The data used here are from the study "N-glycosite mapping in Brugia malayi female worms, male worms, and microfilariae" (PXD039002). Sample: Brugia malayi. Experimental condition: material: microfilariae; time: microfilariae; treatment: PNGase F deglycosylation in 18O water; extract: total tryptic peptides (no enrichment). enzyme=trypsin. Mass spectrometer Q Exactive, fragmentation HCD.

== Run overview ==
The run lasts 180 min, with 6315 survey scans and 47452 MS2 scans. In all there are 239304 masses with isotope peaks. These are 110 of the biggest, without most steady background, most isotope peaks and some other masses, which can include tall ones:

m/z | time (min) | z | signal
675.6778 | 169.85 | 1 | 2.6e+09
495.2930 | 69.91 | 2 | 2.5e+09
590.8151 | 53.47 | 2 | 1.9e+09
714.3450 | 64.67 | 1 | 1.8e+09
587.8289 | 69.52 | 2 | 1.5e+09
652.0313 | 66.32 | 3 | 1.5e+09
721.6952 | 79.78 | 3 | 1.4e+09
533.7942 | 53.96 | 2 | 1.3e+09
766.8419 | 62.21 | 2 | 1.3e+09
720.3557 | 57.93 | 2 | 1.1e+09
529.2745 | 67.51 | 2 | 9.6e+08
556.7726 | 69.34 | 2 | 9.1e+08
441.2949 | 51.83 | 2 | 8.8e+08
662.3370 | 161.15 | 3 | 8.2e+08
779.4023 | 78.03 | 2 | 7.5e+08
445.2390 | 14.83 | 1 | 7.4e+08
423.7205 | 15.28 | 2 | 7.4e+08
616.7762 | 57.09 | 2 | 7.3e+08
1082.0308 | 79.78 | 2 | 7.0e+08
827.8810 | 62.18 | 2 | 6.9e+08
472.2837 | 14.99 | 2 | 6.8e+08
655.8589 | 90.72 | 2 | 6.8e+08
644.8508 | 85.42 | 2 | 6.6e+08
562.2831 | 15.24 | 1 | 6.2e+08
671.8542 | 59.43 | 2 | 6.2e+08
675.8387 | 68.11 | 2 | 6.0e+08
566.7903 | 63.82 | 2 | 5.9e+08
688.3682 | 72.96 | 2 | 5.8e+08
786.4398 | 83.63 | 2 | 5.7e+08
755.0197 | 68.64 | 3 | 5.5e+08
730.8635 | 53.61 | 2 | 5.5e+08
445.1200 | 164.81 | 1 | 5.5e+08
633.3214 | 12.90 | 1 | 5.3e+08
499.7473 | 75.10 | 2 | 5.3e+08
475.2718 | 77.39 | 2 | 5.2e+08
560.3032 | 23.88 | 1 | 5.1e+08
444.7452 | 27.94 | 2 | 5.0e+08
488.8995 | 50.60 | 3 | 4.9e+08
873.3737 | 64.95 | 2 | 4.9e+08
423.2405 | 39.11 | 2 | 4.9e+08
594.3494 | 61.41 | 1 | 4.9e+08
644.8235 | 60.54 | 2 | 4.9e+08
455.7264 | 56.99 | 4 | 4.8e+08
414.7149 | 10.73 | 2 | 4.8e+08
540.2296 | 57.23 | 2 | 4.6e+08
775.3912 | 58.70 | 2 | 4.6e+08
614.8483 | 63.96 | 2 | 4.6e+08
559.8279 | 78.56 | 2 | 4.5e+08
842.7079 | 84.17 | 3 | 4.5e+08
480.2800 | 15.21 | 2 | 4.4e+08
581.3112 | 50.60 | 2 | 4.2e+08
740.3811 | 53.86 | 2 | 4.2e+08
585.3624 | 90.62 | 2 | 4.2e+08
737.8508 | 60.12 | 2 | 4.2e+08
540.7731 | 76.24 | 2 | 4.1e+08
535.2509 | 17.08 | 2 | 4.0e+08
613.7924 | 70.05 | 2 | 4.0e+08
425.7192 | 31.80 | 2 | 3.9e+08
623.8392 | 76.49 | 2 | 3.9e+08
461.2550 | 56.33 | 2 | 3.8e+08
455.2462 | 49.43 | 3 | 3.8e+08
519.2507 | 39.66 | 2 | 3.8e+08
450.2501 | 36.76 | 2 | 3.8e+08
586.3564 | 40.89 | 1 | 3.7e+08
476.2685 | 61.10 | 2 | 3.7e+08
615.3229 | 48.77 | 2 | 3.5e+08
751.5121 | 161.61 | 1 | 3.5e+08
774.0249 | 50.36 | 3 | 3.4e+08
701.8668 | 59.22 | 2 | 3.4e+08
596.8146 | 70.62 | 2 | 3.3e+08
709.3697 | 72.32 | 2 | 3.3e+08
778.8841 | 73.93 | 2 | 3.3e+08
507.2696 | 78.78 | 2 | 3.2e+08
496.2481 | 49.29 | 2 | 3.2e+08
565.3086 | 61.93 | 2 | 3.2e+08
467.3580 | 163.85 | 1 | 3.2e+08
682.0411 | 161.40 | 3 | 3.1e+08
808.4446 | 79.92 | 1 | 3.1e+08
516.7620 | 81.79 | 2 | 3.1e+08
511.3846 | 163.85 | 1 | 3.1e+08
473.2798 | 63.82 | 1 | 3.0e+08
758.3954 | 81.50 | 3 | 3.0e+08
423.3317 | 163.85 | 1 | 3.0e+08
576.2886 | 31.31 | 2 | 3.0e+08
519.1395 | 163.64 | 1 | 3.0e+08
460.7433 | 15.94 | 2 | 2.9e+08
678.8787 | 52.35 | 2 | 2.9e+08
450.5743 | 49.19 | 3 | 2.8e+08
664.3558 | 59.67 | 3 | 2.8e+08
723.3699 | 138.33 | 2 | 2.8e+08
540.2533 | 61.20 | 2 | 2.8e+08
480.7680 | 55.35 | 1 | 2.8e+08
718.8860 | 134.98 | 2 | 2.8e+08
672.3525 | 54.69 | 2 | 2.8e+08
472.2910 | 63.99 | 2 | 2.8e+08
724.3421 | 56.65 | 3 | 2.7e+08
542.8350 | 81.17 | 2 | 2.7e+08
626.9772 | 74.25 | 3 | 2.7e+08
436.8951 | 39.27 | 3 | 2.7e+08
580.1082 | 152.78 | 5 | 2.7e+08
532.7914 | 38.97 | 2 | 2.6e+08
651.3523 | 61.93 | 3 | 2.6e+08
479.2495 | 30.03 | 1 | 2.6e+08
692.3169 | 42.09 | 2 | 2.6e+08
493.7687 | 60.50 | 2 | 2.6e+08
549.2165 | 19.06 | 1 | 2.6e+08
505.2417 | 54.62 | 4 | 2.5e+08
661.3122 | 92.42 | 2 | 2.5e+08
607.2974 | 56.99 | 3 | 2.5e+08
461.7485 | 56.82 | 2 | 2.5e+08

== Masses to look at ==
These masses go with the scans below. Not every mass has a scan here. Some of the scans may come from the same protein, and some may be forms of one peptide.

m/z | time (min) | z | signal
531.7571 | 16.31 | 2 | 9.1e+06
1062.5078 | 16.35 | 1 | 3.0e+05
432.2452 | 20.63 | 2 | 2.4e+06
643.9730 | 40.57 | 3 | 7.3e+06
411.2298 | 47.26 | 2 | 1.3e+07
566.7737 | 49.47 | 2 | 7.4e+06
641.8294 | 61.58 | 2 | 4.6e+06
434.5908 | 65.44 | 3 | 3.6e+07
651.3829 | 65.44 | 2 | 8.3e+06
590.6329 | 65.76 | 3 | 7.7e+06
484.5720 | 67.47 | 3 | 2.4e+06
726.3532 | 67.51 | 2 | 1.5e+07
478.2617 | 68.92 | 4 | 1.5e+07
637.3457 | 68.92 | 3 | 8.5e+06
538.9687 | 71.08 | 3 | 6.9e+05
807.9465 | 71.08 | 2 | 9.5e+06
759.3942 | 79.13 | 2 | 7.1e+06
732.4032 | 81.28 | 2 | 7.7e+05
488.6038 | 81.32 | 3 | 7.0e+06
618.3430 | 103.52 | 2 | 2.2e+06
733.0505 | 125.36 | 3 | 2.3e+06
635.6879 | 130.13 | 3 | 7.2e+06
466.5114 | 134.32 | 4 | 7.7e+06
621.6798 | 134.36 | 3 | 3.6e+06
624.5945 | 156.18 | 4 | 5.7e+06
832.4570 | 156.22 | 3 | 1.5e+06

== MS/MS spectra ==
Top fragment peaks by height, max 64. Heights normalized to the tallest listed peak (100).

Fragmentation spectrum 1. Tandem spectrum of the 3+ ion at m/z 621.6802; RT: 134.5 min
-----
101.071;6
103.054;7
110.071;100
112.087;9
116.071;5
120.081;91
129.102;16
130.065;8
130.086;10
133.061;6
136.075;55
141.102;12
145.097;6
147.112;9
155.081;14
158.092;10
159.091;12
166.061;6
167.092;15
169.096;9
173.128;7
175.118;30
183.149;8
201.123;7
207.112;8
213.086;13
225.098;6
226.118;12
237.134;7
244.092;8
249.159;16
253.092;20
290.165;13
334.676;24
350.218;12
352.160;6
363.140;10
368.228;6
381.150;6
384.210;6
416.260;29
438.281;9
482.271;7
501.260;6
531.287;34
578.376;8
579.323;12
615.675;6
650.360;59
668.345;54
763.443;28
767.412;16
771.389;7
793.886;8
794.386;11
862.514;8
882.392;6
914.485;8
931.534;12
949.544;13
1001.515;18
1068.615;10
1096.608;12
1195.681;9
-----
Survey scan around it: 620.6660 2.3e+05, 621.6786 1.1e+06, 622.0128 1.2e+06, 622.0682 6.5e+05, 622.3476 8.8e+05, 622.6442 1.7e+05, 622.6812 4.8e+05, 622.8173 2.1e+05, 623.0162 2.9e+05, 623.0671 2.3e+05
Potential peptides: {"APLRPDIVSFVHDQIR": "very strong, 99%"}
Protein: 60S ribosomal protein L4, putative (bma-rpl-4, A0A0J9XN73)
Peaks accounted for:
ion	m/z
y1	175.118
y3	416.260
y4	531.287
y5	668.345
y5^2	334.676
y6	767.412
y6^2	384.210
y7	914.485
y8	1001.515
y8^2	501.260
b2	169.096
b4	438.281
b6	650.360
b7	763.443
b8	862.514
b9	949.544
b10	1096.608
b11	1195.681
y1-NH3	158.092
b9-H2O	931.534
a2	141.102
a10	1068.615
prec-H2O^3	615.675
internal-PD	213.086
internal-HD-CO	225.098
internal-VH	237.134
internal-DQ	244.092
internal-HD	253.092
internal-VHD	352.160
internal-HDQ	381.150
internal-LRPD	482.271
internal-PLRPD	579.323
imm Q	101.071
imm H	110.071
imm R-NH3	112.087
imm F	120.081

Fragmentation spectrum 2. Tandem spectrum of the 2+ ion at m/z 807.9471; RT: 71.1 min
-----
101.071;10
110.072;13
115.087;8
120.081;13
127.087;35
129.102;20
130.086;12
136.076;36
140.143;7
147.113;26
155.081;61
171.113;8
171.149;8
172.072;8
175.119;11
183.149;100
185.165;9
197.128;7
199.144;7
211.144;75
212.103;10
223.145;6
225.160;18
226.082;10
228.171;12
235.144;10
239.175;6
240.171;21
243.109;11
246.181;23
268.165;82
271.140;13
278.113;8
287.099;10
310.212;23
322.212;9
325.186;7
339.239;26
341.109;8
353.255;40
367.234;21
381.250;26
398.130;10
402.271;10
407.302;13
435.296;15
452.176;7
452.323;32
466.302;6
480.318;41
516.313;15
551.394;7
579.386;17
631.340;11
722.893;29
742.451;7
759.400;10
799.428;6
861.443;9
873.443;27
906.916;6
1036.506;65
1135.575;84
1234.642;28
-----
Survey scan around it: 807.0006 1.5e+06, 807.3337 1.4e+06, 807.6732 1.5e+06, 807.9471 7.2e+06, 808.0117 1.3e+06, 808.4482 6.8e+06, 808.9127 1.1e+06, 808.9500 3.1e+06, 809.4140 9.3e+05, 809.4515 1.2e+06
Potential peptides: {"LGPLVVYNQDNGVVK": "very strong, 99%"}
Protein: 60S ribosomal protein L4, putative (bma-rpl-4, A0A0J9XN73)
Peaks accounted for:
ion	m/z
y1	147.113
y2	246.181
y4	402.271
y5	516.313
y6	631.340
y7	759.400
y8	873.443
y9	1036.506
y10	1135.575
y11	1234.642
y13^2	722.893
b2	171.113
b3	268.165
b4	381.250
b5	480.318
b6	579.386
b7	742.451
y1-H2O	129.102
y1-NH3	130.086
y2-H2O	228.171
a3	240.171
a4	353.255
a5	452.323
a6	551.394
prec-NH3^2	799.428
internal-GP-CO	127.087
internal-GP	155.081
internal-VV-CO	171.149
internal-NG	172.072
internal-PL-CO	183.149
internal-VV	199.144
internal-PL	211.144
internal-NQ	243.109
internal-NGV	271.140
internal-YN	278.113
internal-DNG	287.099
internal-PLV	310.212
internal-GPLV	367.234
imm Q	101.071
imm Y	136.076

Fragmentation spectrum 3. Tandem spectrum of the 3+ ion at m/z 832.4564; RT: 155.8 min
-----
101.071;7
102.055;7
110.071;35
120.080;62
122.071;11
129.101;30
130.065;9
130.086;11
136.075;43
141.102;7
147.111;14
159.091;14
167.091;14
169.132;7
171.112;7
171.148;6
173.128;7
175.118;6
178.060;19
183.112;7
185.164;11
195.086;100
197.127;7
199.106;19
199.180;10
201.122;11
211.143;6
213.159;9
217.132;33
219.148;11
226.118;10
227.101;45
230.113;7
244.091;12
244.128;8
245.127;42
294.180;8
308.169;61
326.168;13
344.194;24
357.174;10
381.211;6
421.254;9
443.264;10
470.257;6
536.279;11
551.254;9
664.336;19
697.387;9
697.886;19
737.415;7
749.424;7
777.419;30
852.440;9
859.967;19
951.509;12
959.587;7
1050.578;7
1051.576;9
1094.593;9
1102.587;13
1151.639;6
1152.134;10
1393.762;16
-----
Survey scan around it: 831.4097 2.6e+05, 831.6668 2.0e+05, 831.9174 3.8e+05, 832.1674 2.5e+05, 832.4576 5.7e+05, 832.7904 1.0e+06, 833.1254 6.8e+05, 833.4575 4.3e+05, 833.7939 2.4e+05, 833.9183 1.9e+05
Potential peptides: {"GHIIDQIPEVPFVVVDKVESFK": "very strong, 99%"}
Protein: 60S ribosomal protein L4, putative (bma-rpl-4, A0A0J9XN73)
Peaks accounted for:
ion	m/z
y1	147.111
y2	294.180
y3	381.211
y6	737.415
y7	852.440
y8	951.509
y9	1050.578
y12	1393.762
y12^2	697.387
y15^2	859.967
y19^2	1094.593
b2	195.086
b3	308.169
b4	421.254
b5	536.279
b6	664.336
b7	777.419
b10	1102.587
y1-H2O	129.101
y1-NH3	130.086
a2	167.091
a7	749.424
internal-VP-CO	169.132
internal-VP	197.127
internal-PE-CO	199.106
internal-IP	211.143
internal-PF-CO	217.132
internal-PE	227.101
internal-DQ	244.091
internal-DK	244.128
internal-PF	245.127
internal-PEV	326.168
internal-VPF	344.194
internal-IDQ	357.174
internal-VPFV	443.264
internal-IIDQ	470.257
imm Q	101.071
imm E	102.055
imm H	110.071
imm F	120.080
y9 M+1	1051.576

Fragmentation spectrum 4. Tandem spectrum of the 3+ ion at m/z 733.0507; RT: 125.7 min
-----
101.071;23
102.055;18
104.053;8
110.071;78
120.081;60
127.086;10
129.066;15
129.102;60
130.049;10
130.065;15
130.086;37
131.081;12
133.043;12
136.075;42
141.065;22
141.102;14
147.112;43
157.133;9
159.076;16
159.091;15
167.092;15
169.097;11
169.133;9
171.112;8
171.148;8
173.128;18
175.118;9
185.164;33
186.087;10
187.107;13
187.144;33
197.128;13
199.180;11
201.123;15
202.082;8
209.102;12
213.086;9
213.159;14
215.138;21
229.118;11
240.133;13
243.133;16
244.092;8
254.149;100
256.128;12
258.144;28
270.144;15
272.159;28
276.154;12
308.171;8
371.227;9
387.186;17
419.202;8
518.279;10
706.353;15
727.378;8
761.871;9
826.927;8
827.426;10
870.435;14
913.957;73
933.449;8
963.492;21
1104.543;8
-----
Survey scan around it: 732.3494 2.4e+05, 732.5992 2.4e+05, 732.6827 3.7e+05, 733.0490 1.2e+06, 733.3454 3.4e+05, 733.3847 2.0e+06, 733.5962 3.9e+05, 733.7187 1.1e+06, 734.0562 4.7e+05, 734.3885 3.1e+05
Potential peptides: {"GTLVSSIQGLHADESALIEEK": "very strong, 99%"}
Protein: Kinesin light chain (Bm2299, A0A1P6BTS5)
Peaks accounted for:
ion	m/z
y1	147.112
y2	276.154
y4	518.279
y10	1104.543
y13^2	706.353
y15^2	826.927
y16^2	870.435
y17^2	913.957
y18^2	963.492
b2	159.076
b3	272.159
b4	371.227
y1-H2O	129.102
y1-NH3	130.086
y2-H2O	258.144
y3-H2O	387.186
y14-NH3^2	761.871
b2-H2O	141.065
b3-H2O	254.149
a2	131.081
prec-NH3^3	727.378
internal-VS-H2O	169.097
internal-GL	171.112
internal-SI-CO	173.128
internal-LV-CO	185.164
internal-QG	186.087
internal-VS	187.107
internal-TL-CO	187.144
internal-TL-H2O	197.128
internal-SI	201.123
internal-HA	209.102
internal-LV	213.159
internal-TL	215.138
internal-IE	243.133
internal-GLH	308.171
imm Q	101.071
imm E	102.055
imm H	110.071
y15^2 M+1	827.426

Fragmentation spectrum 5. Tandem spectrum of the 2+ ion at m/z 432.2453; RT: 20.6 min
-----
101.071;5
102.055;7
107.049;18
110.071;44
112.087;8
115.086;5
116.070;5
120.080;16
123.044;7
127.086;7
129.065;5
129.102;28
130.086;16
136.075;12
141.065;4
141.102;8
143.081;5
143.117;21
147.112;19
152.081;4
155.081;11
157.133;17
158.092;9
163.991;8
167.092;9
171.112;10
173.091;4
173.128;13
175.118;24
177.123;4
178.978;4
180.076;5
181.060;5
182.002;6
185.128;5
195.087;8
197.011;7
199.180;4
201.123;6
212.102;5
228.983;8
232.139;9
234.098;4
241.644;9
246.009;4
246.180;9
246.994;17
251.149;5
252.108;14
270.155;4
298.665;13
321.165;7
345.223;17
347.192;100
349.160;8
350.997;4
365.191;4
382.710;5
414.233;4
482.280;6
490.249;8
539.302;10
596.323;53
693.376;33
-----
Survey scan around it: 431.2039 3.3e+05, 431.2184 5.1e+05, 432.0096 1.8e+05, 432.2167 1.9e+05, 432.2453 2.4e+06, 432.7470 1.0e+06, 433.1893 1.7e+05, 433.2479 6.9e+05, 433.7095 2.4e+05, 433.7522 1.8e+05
Potential peptides: {"VAPGGHLGR": "very strong, 99%"}
Protein: 60S ribosomal protein L4, putative (bma-rpl-4, A0A0J9XN73)
Peaks accounted for:
ion	m/z
y1	175.118
y2	232.139
y3	345.223
y4	482.280
y4^2	241.644
y5	539.302
y5^2	270.155
y6	596.323
y6^2	298.665
y7	693.376
y7^2	347.192
y8^2	382.710
b2	171.112
y1-NH3	158.092
a2	143.117
internal-PG-CO	127.086
internal-PG	155.081
internal-GH-CO	167.092
internal-GH	195.087
internal-PGG	212.102
internal-HL	251.149
internal-GGH	252.108
internal-PGGH	349.160
internal-GGHL	365.191
imm H	110.071
imm R-NH3	112.087

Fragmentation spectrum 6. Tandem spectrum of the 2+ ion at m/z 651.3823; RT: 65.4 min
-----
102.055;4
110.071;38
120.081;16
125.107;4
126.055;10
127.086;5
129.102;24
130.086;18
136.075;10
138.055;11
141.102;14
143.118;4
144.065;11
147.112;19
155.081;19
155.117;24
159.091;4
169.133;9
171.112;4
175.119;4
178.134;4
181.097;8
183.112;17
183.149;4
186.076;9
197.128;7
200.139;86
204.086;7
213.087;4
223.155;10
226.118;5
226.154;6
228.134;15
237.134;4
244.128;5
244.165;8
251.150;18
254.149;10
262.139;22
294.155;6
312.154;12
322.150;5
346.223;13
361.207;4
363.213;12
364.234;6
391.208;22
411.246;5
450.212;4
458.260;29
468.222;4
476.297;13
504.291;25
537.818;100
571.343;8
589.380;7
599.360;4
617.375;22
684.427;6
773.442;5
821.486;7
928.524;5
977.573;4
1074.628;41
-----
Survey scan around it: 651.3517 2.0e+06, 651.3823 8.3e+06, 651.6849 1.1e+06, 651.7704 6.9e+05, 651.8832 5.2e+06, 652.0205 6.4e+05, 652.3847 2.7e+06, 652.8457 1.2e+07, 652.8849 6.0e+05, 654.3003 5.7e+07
Potential peptides: {"NIPGVHLLPVDK": "very strong, 99%"}
Protein: 60S ribosomal protein L4, putative (bma-rpl-4, A0A0J9XN73)
Peaks accounted for:
ion	m/z
y1	147.112
y2	262.139
y3	361.207
y4	458.260
y5	571.343
y6	684.427
y7	821.486
y7^2	411.246
y9	977.573
y10	1074.628
y10^2	537.818
b2	228.134
y1-H2O	129.102
y1-NH3	130.086
y2-H2O	244.128
a2	200.139
internal-PG-CO	127.086
internal-PG	155.081
internal-PV-CO	169.133
internal-PV	197.128
internal-HL-CO	223.155
internal-VH	237.134
internal-HL	251.150
internal-PGV	254.149
internal-GVH	294.155
internal-PVD	312.154
internal-HLL	364.234
internal-PGVH	391.208
internal-PGVHL	504.291
internal-PGVHLL	617.375
imm H	110.071

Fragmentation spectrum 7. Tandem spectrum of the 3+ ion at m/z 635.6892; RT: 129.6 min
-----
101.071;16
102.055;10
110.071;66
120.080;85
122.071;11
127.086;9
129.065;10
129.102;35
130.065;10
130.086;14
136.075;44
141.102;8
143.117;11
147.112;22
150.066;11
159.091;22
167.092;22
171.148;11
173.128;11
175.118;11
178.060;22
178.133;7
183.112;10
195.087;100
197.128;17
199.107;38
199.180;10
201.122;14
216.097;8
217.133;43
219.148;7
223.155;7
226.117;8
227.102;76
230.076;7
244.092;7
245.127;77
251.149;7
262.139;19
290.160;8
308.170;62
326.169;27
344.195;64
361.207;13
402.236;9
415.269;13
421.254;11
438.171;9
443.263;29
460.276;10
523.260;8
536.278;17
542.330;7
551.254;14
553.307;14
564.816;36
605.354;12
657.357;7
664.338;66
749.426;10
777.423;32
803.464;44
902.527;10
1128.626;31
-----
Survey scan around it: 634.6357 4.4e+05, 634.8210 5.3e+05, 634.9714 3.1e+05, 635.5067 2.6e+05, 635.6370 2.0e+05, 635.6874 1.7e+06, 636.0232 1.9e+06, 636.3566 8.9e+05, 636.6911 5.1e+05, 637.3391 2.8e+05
Against scan 3, this peptide measures about 590.30 Da lighter. Shared peaks include that scan's b2, b3, b4, b5, b6, b7 and y1. Moved by the same mass, divided by the ion's charge: scan 3's y7 to 262.139 (y2 here), y8 to 361.207 (y3 here), y9 to 460.276 (y4 here), y12 to 803.464 (y7 here), y12^2 to 402.236 (y7^2 here).
Potential peptides: {"GHIIDQIPEVPFVVVDK": "very strong, 99%"}
Protein: 60S ribosomal protein L4, putative (bma-rpl-4, A0A0J9XN73)
Peaks accounted for:
ion	m/z
y1	147.112
y2	262.139
y3	361.207
y4	460.276
y7	803.464
y7^2	402.236
y8	902.527
y10	1128.626
y10^2	564.816
b2	195.087
b3	308.170
b4	421.254
b5	536.278
b6	664.338
b7	777.423
y1-H2O	129.102
y1-NH3	130.086
b3-H2O	290.160
a2	167.092
a7	749.426
internal-VP	197.128
internal-PE-CO	199.107
internal-DQ-CO	216.097
internal-PF-CO	217.133
internal-HI-CO	223.155
internal-PE	227.102
internal-DQ	244.092
internal-PF	245.127
internal-HI	251.149
internal-PEV	326.169
internal-VPF	344.195
internal-VPFV	443.263
internal-PFVVV	542.330
internal-PFVVVD	657.357
imm Q	101.071
imm E	102.055
imm H	110.071
imm F	120.080

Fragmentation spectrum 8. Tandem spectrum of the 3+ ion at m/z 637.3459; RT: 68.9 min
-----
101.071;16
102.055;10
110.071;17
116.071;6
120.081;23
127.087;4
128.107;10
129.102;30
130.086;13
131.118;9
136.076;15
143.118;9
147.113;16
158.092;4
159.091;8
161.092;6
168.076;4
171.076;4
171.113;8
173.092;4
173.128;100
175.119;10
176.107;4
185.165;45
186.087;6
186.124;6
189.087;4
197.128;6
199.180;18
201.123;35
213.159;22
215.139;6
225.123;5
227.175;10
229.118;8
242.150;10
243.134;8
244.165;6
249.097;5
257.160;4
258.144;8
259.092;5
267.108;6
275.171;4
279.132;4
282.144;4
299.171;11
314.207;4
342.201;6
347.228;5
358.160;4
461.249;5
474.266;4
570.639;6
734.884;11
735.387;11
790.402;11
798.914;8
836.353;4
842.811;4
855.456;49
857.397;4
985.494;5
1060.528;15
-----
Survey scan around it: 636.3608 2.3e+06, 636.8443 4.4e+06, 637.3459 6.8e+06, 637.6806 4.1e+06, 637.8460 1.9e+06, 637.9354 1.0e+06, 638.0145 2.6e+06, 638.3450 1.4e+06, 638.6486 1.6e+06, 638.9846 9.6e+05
Potential peptides: {"TVLQGLEALKDEHESIK": "strong, 90%"}
Protein: Kinesin light chain (Bm2299, A0A1P6BTS5)
Peaks accounted for:
ion	m/z
y1	147.113
y3	347.228
y7	857.397
y8	985.494
y13^2	734.884
y14^2	798.914
y15^2	855.456
y15^3	570.639
b2	201.123
b3	314.207
y1-H2O	129.102
y1-NH3	130.086
y14-NH3^2	790.402
a2	173.128
internal-LQG	299.171
imm Q	101.071
imm E	102.055
imm H	110.071
y13^2 M+1	735.387

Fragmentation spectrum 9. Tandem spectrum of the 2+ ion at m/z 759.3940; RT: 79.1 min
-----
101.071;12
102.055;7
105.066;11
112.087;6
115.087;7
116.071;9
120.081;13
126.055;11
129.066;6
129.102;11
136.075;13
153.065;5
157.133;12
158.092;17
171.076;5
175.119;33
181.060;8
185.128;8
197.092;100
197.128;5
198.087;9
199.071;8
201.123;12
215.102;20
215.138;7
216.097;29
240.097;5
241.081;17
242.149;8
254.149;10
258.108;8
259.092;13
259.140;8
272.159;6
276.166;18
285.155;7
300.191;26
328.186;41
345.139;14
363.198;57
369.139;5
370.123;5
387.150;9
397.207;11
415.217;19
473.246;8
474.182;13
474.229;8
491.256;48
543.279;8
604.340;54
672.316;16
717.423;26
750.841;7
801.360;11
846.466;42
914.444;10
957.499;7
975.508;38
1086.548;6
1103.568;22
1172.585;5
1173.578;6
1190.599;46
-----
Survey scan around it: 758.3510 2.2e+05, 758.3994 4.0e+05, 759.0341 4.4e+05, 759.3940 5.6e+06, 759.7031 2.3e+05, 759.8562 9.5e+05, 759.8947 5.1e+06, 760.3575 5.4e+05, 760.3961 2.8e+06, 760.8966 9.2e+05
Potential peptides: {"[Acetyl]-TALSQEEILQSTR": "very strong, 99%"}
Protein: Kinesin light chain (Bm2299, A0A1P6BTS5)
Peaks accounted for:
ion	m/z
y1	175.119
y2	276.166
y3	363.198
y4	491.256
y5	604.340
y6	717.423
y7	846.466
y8	975.508
y9	1103.568
y10	1190.599
b2	215.102
b3	328.186
b4	415.217
b5	543.279
b6	672.316
b7	801.360
b8	914.444
y1-NH3	158.092
y2-NH3	259.140
y4-H2O	473.246
y4-NH3	474.229
y8-H2O	957.499
y9-NH3	1086.548
y10-H2O	1172.585
y10-NH3	1173.578
b2-H2O	197.092
b4-H2O	397.207
a1	116.071
a3	300.191
internal-AL-CO	157.133
internal-AL	185.128
internal-SQ-H2O	198.087
internal-LS	201.123
internal-SQ	216.097
internal-QE-H2O	240.097
internal-EE-H2O	241.081
internal-LQ	242.149
internal-ALS-H2O	254.149
internal-QE	258.108
internal-EE	259.092
internal-ALS	272.159
internal-SQE	345.139
internal-QEE-H2O	369.139
internal-QEE	387.150
internal-SQEE	474.182
imm Q	101.071
imm E	102.055
imm R-NH3	112.087

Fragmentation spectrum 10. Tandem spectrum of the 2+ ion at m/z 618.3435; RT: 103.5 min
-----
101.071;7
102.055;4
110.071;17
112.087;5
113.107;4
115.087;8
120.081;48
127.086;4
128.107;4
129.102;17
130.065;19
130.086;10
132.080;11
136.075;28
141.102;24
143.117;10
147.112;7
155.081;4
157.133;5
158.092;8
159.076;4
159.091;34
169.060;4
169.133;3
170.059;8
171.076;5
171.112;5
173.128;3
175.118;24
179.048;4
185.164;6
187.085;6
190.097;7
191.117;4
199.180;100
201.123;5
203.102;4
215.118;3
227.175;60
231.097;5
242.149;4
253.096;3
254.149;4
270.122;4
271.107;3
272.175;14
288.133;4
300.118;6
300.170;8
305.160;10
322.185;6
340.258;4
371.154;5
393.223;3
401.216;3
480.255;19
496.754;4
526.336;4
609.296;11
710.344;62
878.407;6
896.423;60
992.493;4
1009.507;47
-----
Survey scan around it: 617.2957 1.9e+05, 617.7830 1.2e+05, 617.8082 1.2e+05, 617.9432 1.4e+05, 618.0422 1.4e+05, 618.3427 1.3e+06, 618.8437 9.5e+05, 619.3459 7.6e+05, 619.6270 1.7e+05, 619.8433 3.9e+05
Potential peptides: {"LIIWTESAFR": "very strong, 99%"}
Protein: 60S ribosomal protein L4, putative (bma-rpl-4, A0A0J9XN73)
Peaks accounted for:
ion	m/z
y1	175.118
y2	322.185
y3	393.223
y4	480.255
y5	609.296
y6	710.344
y7	896.423
y8	1009.507
b2	227.175
b3	340.258
b4	526.336
y1-NH3	158.092
y2-NH3	305.160
y7-H2O	878.407
a2	199.180
internal-SA	159.076
internal-TE-CO	203.102
internal-TE	231.097
internal-WT-H2O	270.122
internal-IW-CO	272.175
internal-WT	288.133
internal-IW	300.170
internal-IWT	401.216
imm E	102.055
imm R-NH3	112.087
imm F	120.081
imm W	159.091

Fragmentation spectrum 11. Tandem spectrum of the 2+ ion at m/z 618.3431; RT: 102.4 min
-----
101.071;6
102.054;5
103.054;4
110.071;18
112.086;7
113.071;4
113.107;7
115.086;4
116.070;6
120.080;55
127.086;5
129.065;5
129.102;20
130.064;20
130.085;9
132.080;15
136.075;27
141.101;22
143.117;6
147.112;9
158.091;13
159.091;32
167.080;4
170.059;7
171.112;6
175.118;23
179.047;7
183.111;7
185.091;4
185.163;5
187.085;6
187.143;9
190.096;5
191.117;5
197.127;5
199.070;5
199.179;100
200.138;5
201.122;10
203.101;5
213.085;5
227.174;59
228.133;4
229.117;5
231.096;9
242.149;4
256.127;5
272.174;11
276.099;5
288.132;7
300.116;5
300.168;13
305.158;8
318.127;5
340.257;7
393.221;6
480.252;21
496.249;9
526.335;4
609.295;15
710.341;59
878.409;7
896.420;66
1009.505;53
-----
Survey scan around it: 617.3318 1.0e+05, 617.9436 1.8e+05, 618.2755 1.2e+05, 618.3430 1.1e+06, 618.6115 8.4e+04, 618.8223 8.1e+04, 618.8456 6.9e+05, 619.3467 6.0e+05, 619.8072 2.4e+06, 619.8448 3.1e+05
The same precursor as scan 10. The peaks in common include that scan's b4, y1, y3, y4, y5, y6, y7 and y8.
Potential peptides: {"LIIWTESAFR": "very strong, 99%"}
Protein: 60S ribosomal protein L4, putative (bma-rpl-4, A0A0J9XN73)
Peaks accounted for:
ion	m/z
y1	175.118
y3	393.221
y4	480.252
y5	609.295
y6	710.341
y7	896.420
y8	1009.505
b2	227.174
b3	340.257
b4	526.335
y1-NH3	158.091
y2-NH3	305.158
y7-H2O	878.409
y8-H2O^2	496.249
a2	199.179
internal-TE-CO	203.101
internal-TE-H2O	213.085
internal-TE	231.096
internal-IW-CO	272.174
internal-WT	288.132
internal-TES-H2O	300.116
internal-IW	300.168
internal-TES	318.127
imm E	102.054
imm R-NH3	112.086
imm F	120.080
imm W	159.091

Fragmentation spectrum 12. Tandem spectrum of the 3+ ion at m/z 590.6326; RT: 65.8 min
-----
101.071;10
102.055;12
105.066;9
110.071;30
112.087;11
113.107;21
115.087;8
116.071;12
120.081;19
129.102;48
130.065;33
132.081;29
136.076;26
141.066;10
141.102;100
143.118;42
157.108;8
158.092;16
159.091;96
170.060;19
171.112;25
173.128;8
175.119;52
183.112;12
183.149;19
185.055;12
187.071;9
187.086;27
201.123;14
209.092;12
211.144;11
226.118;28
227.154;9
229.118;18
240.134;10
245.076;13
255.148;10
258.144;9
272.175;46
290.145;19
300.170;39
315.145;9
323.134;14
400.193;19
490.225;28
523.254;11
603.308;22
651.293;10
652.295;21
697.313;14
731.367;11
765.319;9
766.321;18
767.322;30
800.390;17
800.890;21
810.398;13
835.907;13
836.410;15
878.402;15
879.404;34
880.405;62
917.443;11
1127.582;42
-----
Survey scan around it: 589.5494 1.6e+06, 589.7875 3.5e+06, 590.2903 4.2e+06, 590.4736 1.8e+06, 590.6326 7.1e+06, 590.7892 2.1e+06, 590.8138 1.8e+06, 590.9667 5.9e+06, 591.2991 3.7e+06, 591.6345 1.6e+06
Potential peptides: {"VADDNKPIWQIAEDR": "very strong, 99%"}
Protein: Kinesin light chain (Bm2299, A0A1P6BTS5)
Peaks accounted for:
ion	m/z
y1	175.119
y2	290.145
y4	490.225
y5	603.308
y6	731.367
y7	917.443
y9	1127.582
y13^2	800.390
y14^2	835.907
b2	171.112
y1-H2O	157.108
y1-NH3	158.092
b8-NH3	836.410
a2	143.118
a3	258.144
imm Q	101.071
imm E	102.055
imm R-NH3	112.087
imm W	159.091
y13^2 M+1	800.890

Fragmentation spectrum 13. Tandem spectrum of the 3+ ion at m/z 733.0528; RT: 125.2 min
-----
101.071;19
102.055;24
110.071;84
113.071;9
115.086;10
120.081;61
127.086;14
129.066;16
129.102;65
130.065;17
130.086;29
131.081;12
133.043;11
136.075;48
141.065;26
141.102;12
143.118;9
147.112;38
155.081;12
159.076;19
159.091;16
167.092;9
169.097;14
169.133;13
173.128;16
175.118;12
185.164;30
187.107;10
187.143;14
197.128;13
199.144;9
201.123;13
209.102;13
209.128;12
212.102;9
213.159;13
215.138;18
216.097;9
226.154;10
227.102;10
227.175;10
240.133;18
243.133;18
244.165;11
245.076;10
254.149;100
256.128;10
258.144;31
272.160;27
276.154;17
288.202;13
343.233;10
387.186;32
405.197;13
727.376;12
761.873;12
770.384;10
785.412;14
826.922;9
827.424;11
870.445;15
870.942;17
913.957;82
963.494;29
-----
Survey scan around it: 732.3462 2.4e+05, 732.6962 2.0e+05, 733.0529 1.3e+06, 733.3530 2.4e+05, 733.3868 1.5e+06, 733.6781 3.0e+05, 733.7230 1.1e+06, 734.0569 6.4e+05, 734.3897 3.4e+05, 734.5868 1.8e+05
The same precursor as scan 4. Recurring here: scan 4's b2, b3, y1, y2, y15^2, y16^2, y17^2 and y18^2.
Potential peptides: {"GTLVSSIQGLHADESALIEEK": "strong, 90%"}
Protein: Kinesin light chain (Bm2299, A0A1P6BTS5)
Peaks accounted for:
ion	m/z
y1	147.112
y2	276.154
y3	405.197
y14^2	770.384
y15^2	826.922
y16^2	870.445
y17^2	913.957
y18^2	963.494
b2	159.076
b3	272.160
y1-H2O	129.102
y1-NH3	130.086
y2-H2O	258.144
y3-H2O	387.186
y14-NH3^2	761.873
b2-H2O	141.065
b3-H2O	254.149
a2	131.081
a3	244.165
prec-NH3^3	727.376
internal-VS-H2O	169.097
internal-SI-CO	173.128
internal-LV-CO	185.164
internal-VS	187.107
internal-TL-CO	187.143
internal-TL-H2O	197.128
internal-SI	201.123
internal-HA	209.102
internal-LV	213.159
internal-TL	215.138
internal-LI	227.175
internal-IE	243.133
internal-DE	245.076
imm Q	101.071
imm E	102.055
imm H	110.071
y15^2 M+1	827.424
y16^2 M+1	870.942

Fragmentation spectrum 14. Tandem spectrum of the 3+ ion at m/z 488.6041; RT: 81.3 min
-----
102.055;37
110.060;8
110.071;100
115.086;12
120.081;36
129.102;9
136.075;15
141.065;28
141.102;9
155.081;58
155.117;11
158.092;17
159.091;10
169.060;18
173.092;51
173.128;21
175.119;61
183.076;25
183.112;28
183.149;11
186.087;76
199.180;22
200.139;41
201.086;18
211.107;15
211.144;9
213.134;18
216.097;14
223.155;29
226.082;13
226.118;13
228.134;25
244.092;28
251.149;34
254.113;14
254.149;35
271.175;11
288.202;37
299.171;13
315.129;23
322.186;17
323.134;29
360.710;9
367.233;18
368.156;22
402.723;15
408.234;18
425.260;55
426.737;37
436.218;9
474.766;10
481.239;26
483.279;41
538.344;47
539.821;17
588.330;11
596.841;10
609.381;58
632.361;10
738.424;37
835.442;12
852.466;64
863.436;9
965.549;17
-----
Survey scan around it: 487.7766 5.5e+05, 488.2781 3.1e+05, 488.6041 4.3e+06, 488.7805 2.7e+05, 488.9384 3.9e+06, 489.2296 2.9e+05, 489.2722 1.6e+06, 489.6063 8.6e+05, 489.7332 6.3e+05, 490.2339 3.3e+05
Potential peptides: {"EAANLLNEALHIR": "very strong, 99%"}
Protein: Kinesin light chain (Bm2299, A0A1P6BTS5)
Peaks accounted for:
ion	m/z
y1	175.119
y2	288.202
y3	425.260
y3^2	213.134
y4	538.344
y5	609.381
y6	738.424
y7	852.466
y7^2	426.737
y8	965.549
y8^2	483.279
y9^2	539.821
y10^2	596.841
y11^2	632.361
b2	201.086
y1-NH3	158.092
y2-NH3	271.175
y3-NH3	408.234
y6-H2O^2	360.710
y7-NH3	835.442
y8-NH3^2	474.766
y10-NH3^2	588.330
b2-H2O	183.076
b3-H2O	254.113
b4-H2O	368.156
b5-H2O	481.239
a1	102.055
a2	173.092
internal-AN	186.087
internal-NL-CO	200.139
internal-NE-CO	216.097
internal-LH-CO	223.155
internal-NE-H2O	226.082
internal-NL	228.134
internal-NE	244.092
internal-LH	251.149
internal-ANL	299.171
internal-NEA	315.129
internal-ALH	322.186
imm H	110.071

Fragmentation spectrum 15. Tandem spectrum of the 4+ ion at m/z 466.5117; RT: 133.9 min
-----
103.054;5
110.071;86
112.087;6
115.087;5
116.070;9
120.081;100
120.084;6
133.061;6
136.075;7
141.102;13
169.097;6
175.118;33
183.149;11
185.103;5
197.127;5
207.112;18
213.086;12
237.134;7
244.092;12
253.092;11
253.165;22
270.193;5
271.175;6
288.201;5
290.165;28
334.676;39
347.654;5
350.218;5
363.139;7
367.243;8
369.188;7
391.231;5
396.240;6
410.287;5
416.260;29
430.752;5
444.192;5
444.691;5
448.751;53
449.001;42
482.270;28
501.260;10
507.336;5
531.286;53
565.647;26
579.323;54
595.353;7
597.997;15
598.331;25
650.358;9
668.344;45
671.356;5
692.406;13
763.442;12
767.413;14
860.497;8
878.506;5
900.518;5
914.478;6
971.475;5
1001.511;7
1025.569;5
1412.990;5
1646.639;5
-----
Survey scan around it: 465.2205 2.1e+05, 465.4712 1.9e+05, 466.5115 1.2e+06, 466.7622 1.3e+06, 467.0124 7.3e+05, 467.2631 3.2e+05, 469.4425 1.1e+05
Same neutral mass as scan 1, in a different charge state. Shared peaks include that scan's y3, y4, y5, y5^2, y6, y7, y8 and y8^2.
Potential peptides: {"APLRPDIVSFVHDQIR": "very strong, 99%"}
Protein: 60S ribosomal protein L4, putative (bma-rpl-4, A0A0J9XN73)
Peaks accounted for:
ion	m/z
y1	175.118
y2	288.201
y3	416.260
y4	531.286
y5	668.344
y5^2	334.676
y6	767.413
y7	914.478
y8	1001.511
y8^2	501.260
y14^3	565.647
y15^3	597.997
y15^4	448.751
b2	169.097
b6	650.358
b7	763.442
y2-H2O	270.193
y2-NH3	271.175
y10-H2O^2	598.331
a2	141.102
internal-PD	213.086
internal-VH	237.134
internal-DQ	244.092
internal-HD	253.092
internal-PLR	367.243
internal-RPD	369.188
internal-LRPD	482.270
internal-PLRPD	579.323
internal-PLRPDI	692.406
imm H	110.071
imm R-NH3	112.087
imm F	120.081
y15^4 M+1	449.001

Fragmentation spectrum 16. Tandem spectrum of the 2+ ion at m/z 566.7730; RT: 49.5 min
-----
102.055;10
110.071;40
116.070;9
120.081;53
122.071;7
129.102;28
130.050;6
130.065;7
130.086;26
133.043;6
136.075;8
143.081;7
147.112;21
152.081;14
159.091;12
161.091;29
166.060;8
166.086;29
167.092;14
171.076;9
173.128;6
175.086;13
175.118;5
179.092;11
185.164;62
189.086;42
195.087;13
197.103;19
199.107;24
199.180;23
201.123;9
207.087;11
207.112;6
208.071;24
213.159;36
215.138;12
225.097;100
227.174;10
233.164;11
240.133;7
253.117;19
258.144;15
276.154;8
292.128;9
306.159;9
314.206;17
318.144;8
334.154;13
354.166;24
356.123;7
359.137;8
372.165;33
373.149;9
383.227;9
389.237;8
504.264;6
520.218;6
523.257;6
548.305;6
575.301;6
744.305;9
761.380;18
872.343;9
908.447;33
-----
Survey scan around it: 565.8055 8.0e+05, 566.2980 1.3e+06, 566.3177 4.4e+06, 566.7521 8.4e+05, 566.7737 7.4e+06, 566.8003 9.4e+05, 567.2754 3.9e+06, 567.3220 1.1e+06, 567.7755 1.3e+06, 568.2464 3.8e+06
Potential peptides: {"SHFWADIEK": "very strong, 99%"}
Protein: 60S ribosomal protein L4, putative (bma-rpl-4, A0A0J9XN73)
Peaks accounted for:
ion	m/z
y1	147.112
y2	276.154
y3	389.237
y4	504.264
y5	575.301
y6	761.380
y7	908.447
y8^2	523.257
b2	225.097
b3	372.165
b6	744.305
y1-H2O	129.102
y1-NH3	130.086
y2-H2O	258.144
b2-H2O	207.087
a2	197.103
internal-WAD	373.149
internal-FWAD	520.218
imm E	102.055
imm H	110.071
imm F	120.081
imm W	159.091

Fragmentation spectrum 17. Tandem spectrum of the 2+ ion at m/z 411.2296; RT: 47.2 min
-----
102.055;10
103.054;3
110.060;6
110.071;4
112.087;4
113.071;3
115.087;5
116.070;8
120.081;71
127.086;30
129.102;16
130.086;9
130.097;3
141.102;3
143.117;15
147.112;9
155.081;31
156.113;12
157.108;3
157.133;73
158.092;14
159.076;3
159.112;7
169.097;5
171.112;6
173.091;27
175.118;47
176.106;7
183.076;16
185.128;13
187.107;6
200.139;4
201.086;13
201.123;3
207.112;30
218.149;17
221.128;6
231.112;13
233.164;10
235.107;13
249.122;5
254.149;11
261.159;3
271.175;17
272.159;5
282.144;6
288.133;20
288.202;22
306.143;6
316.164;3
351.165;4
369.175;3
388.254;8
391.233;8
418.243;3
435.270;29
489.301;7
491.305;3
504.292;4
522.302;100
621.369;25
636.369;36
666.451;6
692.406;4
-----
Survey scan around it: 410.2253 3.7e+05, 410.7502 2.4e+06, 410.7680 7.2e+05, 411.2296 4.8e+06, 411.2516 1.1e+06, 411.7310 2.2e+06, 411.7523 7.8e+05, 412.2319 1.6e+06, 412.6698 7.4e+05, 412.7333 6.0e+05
Potential peptides: {"EAVSFLR": "strong, 95%", "EAVSFIR": "very weak, 5%"}
Protein: 60S ribosomal protein L4, putative (bma-rpl-4, A0A0J9XN73)
Fragments explained for the first candidate:
ion	m/z
y1	175.118
y2	288.202
y3	435.270
y4	522.302
y5	621.369
y6	692.406
b2	201.086
y1-H2O	157.108
y1-NH3	158.092
y2-NH3	271.175
y3-NH3	418.243
y4-H2O	504.292
b2-H2O	183.076
b3-H2O	282.144
b4-H2O	369.175
a1	102.055
a2	173.091
a3	272.159
internal-AV-CO	143.117
internal-VS-CO	159.112
internal-VS-H2O	169.097
internal-AV	171.112
internal-VS	187.107
internal-SF-CO	207.112
internal-FL-CO	233.164
internal-SF	235.107
internal-FL	261.159
imm R-NH3	112.087
imm F	120.081

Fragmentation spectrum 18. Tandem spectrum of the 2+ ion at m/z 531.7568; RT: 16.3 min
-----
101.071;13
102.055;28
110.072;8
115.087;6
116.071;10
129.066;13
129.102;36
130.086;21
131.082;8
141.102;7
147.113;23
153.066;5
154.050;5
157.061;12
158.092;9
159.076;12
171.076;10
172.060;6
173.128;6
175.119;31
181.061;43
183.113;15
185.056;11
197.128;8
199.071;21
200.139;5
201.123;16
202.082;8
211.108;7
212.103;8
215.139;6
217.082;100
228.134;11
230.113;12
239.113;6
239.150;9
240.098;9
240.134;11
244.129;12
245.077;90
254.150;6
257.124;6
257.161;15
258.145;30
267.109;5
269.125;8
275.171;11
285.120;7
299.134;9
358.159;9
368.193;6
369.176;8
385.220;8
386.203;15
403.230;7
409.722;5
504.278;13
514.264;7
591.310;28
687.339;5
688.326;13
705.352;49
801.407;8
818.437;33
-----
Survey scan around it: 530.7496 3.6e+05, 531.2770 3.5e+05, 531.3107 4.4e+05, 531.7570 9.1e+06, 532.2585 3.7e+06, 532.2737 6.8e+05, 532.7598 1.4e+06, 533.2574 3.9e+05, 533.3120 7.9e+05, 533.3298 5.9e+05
Potential peptides: {"DELNSTQQK": "very strong, 99%"}
Protein: Kinesin light chain (Bm2299, A0A1P6BTS5)
Peaks accounted for:
ion	m/z
y1	147.113
y2	275.171
y3	403.230
y4	504.278
y5	591.310
y6	705.352
y7	818.437
y7^2	409.722
b2	245.077
b3	358.159
y1-H2O	129.102
y1-NH3	130.086
y2-H2O	257.161
y2-NH3	258.145
y3-H2O	385.220
y3-NH3	386.203
y4-NH3^2	244.129
y6-H2O	687.339
y6-NH3	688.326
y7-NH3	801.407
a2	217.082
internal-LN-CO	200.139
internal-NS	202.082
internal-TQ-H2O	212.103
internal-LN	228.134
internal-TQ	230.113
internal-QQ	257.124
imm Q	101.071
imm E	102.055

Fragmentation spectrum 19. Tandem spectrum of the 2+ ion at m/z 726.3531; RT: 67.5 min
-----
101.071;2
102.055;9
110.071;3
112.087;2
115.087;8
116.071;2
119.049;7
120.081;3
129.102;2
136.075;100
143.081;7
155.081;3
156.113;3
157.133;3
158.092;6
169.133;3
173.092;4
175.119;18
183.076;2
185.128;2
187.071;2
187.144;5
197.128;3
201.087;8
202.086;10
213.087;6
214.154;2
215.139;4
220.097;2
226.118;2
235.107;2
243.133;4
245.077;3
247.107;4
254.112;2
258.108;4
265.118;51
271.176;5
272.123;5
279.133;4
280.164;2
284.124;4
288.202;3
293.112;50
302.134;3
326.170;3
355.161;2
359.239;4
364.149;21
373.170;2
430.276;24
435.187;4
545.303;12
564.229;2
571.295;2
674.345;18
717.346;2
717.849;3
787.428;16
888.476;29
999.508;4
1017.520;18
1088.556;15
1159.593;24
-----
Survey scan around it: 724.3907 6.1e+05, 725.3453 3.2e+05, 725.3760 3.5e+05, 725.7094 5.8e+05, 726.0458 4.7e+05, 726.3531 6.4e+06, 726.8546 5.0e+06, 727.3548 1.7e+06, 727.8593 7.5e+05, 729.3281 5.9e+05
Potential peptides: {"YEAAETLEDAALR": "very strong, 99%"}
Protein: Kinesin light chain (Bm2299, A0A1P6BTS5)
Peaks accounted for:
ion	m/z
y1	175.119
y2	288.202
y3	359.239
y4	430.276
y5	545.303
y6	674.345
y7	787.428
y8	888.476
y9	1017.520
y10	1088.556
y11	1159.593
b2	293.112
b3	364.149
b4	435.187
b5	564.229
y1-NH3	158.092
y2-NH3	271.176
y9-H2O	999.508
y11-H2O^2	571.295
a2	265.118
prec-H2O^2	717.346
internal-AA-CO	115.087
internal-AA	143.081
internal-AL-CO	157.133
internal-EA-CO	173.092
internal-EA-H2O	183.076
internal-AL	185.128
internal-DA	187.071
internal-TL-CO	187.144
internal-TL-H2O	197.128
internal-EA	201.087
internal-TL	215.139
internal-LE	243.133
internal-ED	245.077
internal-EAA-H2O	254.112
internal-DAA	258.108
internal-EAA	272.123
internal-AET-H2O	284.124
internal-AET	302.134
internal-AAET	373.170
imm E	102.055
imm R-NH3	112.087
imm Y	136.075
prec-H2O^2 M+1	717.849

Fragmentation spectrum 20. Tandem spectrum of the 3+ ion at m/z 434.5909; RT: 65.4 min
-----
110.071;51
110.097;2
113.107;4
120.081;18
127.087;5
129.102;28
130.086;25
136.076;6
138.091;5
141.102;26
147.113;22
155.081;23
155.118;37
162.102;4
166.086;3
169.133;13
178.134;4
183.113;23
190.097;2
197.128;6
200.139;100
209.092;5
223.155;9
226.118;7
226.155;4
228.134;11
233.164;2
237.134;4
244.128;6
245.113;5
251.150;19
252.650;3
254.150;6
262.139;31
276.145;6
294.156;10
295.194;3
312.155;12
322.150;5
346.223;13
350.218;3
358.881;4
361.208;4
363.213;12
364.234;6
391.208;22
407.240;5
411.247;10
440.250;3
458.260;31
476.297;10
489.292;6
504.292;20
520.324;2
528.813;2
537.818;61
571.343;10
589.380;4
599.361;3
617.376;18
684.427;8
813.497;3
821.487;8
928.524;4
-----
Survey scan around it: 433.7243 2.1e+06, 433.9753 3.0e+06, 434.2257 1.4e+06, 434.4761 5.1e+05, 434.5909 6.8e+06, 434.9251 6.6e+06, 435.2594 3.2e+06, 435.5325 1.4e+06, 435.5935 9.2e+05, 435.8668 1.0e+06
Same neutral mass as scan 6, at another charge and at about the same time. The peaks in common include that scan's y2, y3, y4, y5, y6, y7, y7^2 and y10^2.
Potential peptides: {"NIPGVHLLPVDK": "very strong, 99%"}
Protein: 60S ribosomal protein L4, putative (bma-rpl-4, A0A0J9XN73)
Peaks accounted for:
ion	m/z
y1	147.113
y2	262.139
y3	361.208
y4	458.260
y5	571.343
y6	684.427
y7	821.487
y7^2	411.247
y9^2	489.292
y10^2	537.818
y10^3	358.881
b2	228.134
y1-H2O	129.102
y1-NH3	130.086
y2-H2O	244.128
y2-NH3	245.113
y4-H2O	440.250
y10-H2O^2	528.813
a2	200.139
internal-PG-CO	127.087
internal-PG	155.081
internal-PV-CO	169.133
internal-PV	197.128
internal-HL-CO	223.155
internal-VH	237.134
internal-HL	251.150
internal-PGV	254.150
internal-GVH	294.156
internal-PVD	312.155
internal-VHL	350.218
internal-HLL	364.234
internal-PGVH	391.208
internal-GVHL	407.240
internal-PGVHL	504.292
internal-PGVHLL	617.376
imm H	110.071

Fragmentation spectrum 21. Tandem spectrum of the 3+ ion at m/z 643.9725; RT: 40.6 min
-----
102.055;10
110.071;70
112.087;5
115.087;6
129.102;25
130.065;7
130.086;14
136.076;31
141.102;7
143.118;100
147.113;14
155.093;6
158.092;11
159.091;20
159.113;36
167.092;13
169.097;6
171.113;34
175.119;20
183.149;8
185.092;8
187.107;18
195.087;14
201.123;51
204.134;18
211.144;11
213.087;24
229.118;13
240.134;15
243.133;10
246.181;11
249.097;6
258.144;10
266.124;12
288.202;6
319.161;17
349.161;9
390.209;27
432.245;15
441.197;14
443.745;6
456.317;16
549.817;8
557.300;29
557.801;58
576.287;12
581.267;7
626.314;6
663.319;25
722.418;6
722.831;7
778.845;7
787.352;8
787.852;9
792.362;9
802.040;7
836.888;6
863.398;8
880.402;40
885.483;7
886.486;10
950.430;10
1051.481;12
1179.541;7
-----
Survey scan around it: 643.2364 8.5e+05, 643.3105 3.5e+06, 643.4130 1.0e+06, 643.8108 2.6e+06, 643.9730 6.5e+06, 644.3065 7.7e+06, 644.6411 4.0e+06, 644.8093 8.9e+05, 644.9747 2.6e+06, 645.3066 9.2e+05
Potential peptides: {"AVSVEAGHQTSAESWGTGR": "very strong, 99%"}
Protein: 60S ribosomal protein L4, putative (bma-rpl-4, A0A0J9XN73)
Peaks accounted for:
ion	m/z
y1	175.119
y4	390.209
y5	576.287
y6	663.319
y7	792.362
y8	863.398
y9	950.430
y10	1051.481
y11	1179.541
y14^2	722.831
y15^2	787.352
y16^2	836.888
y17^2	880.402
b2	171.113
b3	258.144
y1-NH3	158.092
y11-H2O^2	581.267
y15-NH3^2	778.845
b3-H2O	240.134
a2	143.118
internal-VS-CO	159.113
internal-GH-CO	167.092
internal-VS-H2O	169.097
internal-VS	187.107
internal-GH	195.087
internal-VE-CO	201.123
internal-VE	229.118
internal-HQ	266.124
imm E	102.055
imm H	110.071
imm R-NH3	112.087
imm W	159.091
y15^2 M+1	787.852

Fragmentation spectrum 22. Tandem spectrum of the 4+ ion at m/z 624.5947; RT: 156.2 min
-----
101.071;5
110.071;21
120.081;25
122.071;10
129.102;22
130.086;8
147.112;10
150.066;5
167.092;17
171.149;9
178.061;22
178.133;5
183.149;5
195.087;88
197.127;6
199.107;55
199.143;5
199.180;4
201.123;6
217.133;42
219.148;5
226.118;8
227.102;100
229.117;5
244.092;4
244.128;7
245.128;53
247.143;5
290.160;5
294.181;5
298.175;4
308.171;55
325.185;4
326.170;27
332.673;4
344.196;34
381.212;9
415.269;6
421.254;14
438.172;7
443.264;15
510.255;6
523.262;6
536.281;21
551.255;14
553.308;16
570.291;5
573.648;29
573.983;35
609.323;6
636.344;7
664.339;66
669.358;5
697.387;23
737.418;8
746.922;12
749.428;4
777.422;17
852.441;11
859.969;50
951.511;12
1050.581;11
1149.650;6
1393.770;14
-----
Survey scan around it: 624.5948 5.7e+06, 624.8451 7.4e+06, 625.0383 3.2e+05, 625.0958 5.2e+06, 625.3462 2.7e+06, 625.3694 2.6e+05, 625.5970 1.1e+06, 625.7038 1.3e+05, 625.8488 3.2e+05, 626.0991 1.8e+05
The same neutral mass as scan 3, in a different charge state and at about the same time. The peaks in common include scan 3's y3, y6, y7, y8, y9, y12, y12^2 and y15^2.
Potential peptides: {"GHIIDQIPEVPFVVVDKVESFK": "very strong, 99%"}
Protein: 60S ribosomal protein L4, putative (bma-rpl-4, A0A0J9XN73)
Peaks accounted for:
ion	m/z
y1	147.112
y2	294.181
y3	381.212
y4	510.255
y5	609.323
y6	737.418
y7	852.441
y8	951.511
y9	1050.581
y10	1149.650
y12	1393.770
y12^2	697.387
y13^2	746.922
y15^2	859.969
y15^3	573.648
b2	195.087
b3	308.171
b4	421.254
b5	536.281
b6	664.339
b6^2	332.673
b7	777.422
y1-H2O	129.102
y1-NH3	130.086
b3-H2O	290.160
a2	167.092
a6	636.344
a7	749.428
internal-VV-CO	171.149
internal-VP	197.127
internal-PE-CO	199.107
internal-VV	199.143
internal-ID-CO	201.123
internal-PF-CO	217.133
internal-FV-CO	219.148
internal-PE	227.102
internal-ID	229.117
internal-DQ	244.092
internal-DK	244.128
internal-PF	245.128
internal-FV	247.143
internal-PEV	326.170
internal-VPF	344.196
internal-VPFV	443.264
internal-PEVPF	570.291
internal-PEVPFV	669.358
imm Q	101.071
imm H	110.071
imm F	120.081
y15^3 M+1	573.983

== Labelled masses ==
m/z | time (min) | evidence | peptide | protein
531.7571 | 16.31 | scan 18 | DELNSTQQK | Kinesin light chain (A0A1P6BTS5)
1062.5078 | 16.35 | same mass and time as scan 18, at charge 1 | DELNSTQQK | Kinesin light chain (A0A1P6BTS5)
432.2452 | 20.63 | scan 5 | VAPGGHLGR | bma-rpl-4
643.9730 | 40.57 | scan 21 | AVSVEAGHQTSAESWGTGR | bma-rpl-4
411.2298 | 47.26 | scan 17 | EAVSFLR | bma-rpl-4
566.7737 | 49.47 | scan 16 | SHFWADIEK | bma-rpl-4
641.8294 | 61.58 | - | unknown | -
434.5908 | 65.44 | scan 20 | NIPGVHLLPVDK | bma-rpl-4
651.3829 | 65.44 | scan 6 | NIPGVHLLPVDK | bma-rpl-4
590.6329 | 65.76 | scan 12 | VADDNKPIWQIAEDR | Kinesin light chain (A0A1P6BTS5)
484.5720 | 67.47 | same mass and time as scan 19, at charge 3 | YEAAETLEDAALR | Kinesin light chain (A0A1P6BTS5)
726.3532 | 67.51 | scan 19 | YEAAETLEDAALR | Kinesin light chain (A0A1P6BTS5)
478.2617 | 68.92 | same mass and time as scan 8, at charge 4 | TVLQGLEALKDEHESIK | Kinesin light chain (A0A1P6BTS5)
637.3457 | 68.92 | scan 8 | TVLQGLEALKDEHESIK | Kinesin light chain (A0A1P6BTS5)
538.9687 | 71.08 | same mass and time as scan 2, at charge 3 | LGPLVVYNQDNGVVK | bma-rpl-4
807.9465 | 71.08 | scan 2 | LGPLVVYNQDNGVVK | bma-rpl-4
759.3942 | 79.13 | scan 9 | [Acetyl]-TALSQEEILQSTR | Kinesin light chain (A0A1P6BTS5)
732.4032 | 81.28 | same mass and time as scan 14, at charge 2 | EAANLLNEALHIR | Kinesin light chain (A0A1P6BTS5)
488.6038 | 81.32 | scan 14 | EAANLLNEALHIR | Kinesin light chain (A0A1P6BTS5)
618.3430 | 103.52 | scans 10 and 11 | LIIWTESAFR | bma-rpl-4
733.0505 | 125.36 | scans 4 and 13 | GTLVSSIQGLHADESALIEEK | Kinesin light chain (A0A1P6BTS5)
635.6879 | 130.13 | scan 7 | GHIIDQIPEVPFVVVDK | bma-rpl-4
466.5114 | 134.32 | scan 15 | APLRPDIVSFVHDQIR | bma-rpl-4
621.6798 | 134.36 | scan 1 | APLRPDIVSFVHDQIR | bma-rpl-4
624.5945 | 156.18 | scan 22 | GHIIDQIPEVPFVVVDKVESFK | bma-rpl-4
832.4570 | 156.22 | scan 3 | GHIIDQIPEVPFVVVDKVESFK | bma-rpl-4

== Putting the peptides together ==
- Scans 1, 2, 3, 5, 6, 7, 10, 11, 15, 16, 17, 20, 21 and 22: 10 peptides of 60S ribosomal protein L4, putative (bma-rpl-4, A0A0J9XN73). These scans cover residues 38-53, 61-79, 149-170, 174-180, 182-190, 213-227, 231-242 and 248-266 of its 394 residues.
- Scans 4, 8, 9, 12, 13, 14, 18 and 19: 7 peptides of Kinesin light chain (Bm2299, A0A1P6BTS5). These scans cover residues 2-52, 106-114, 266-278, 412-426 and 473-485 of its 587 residues.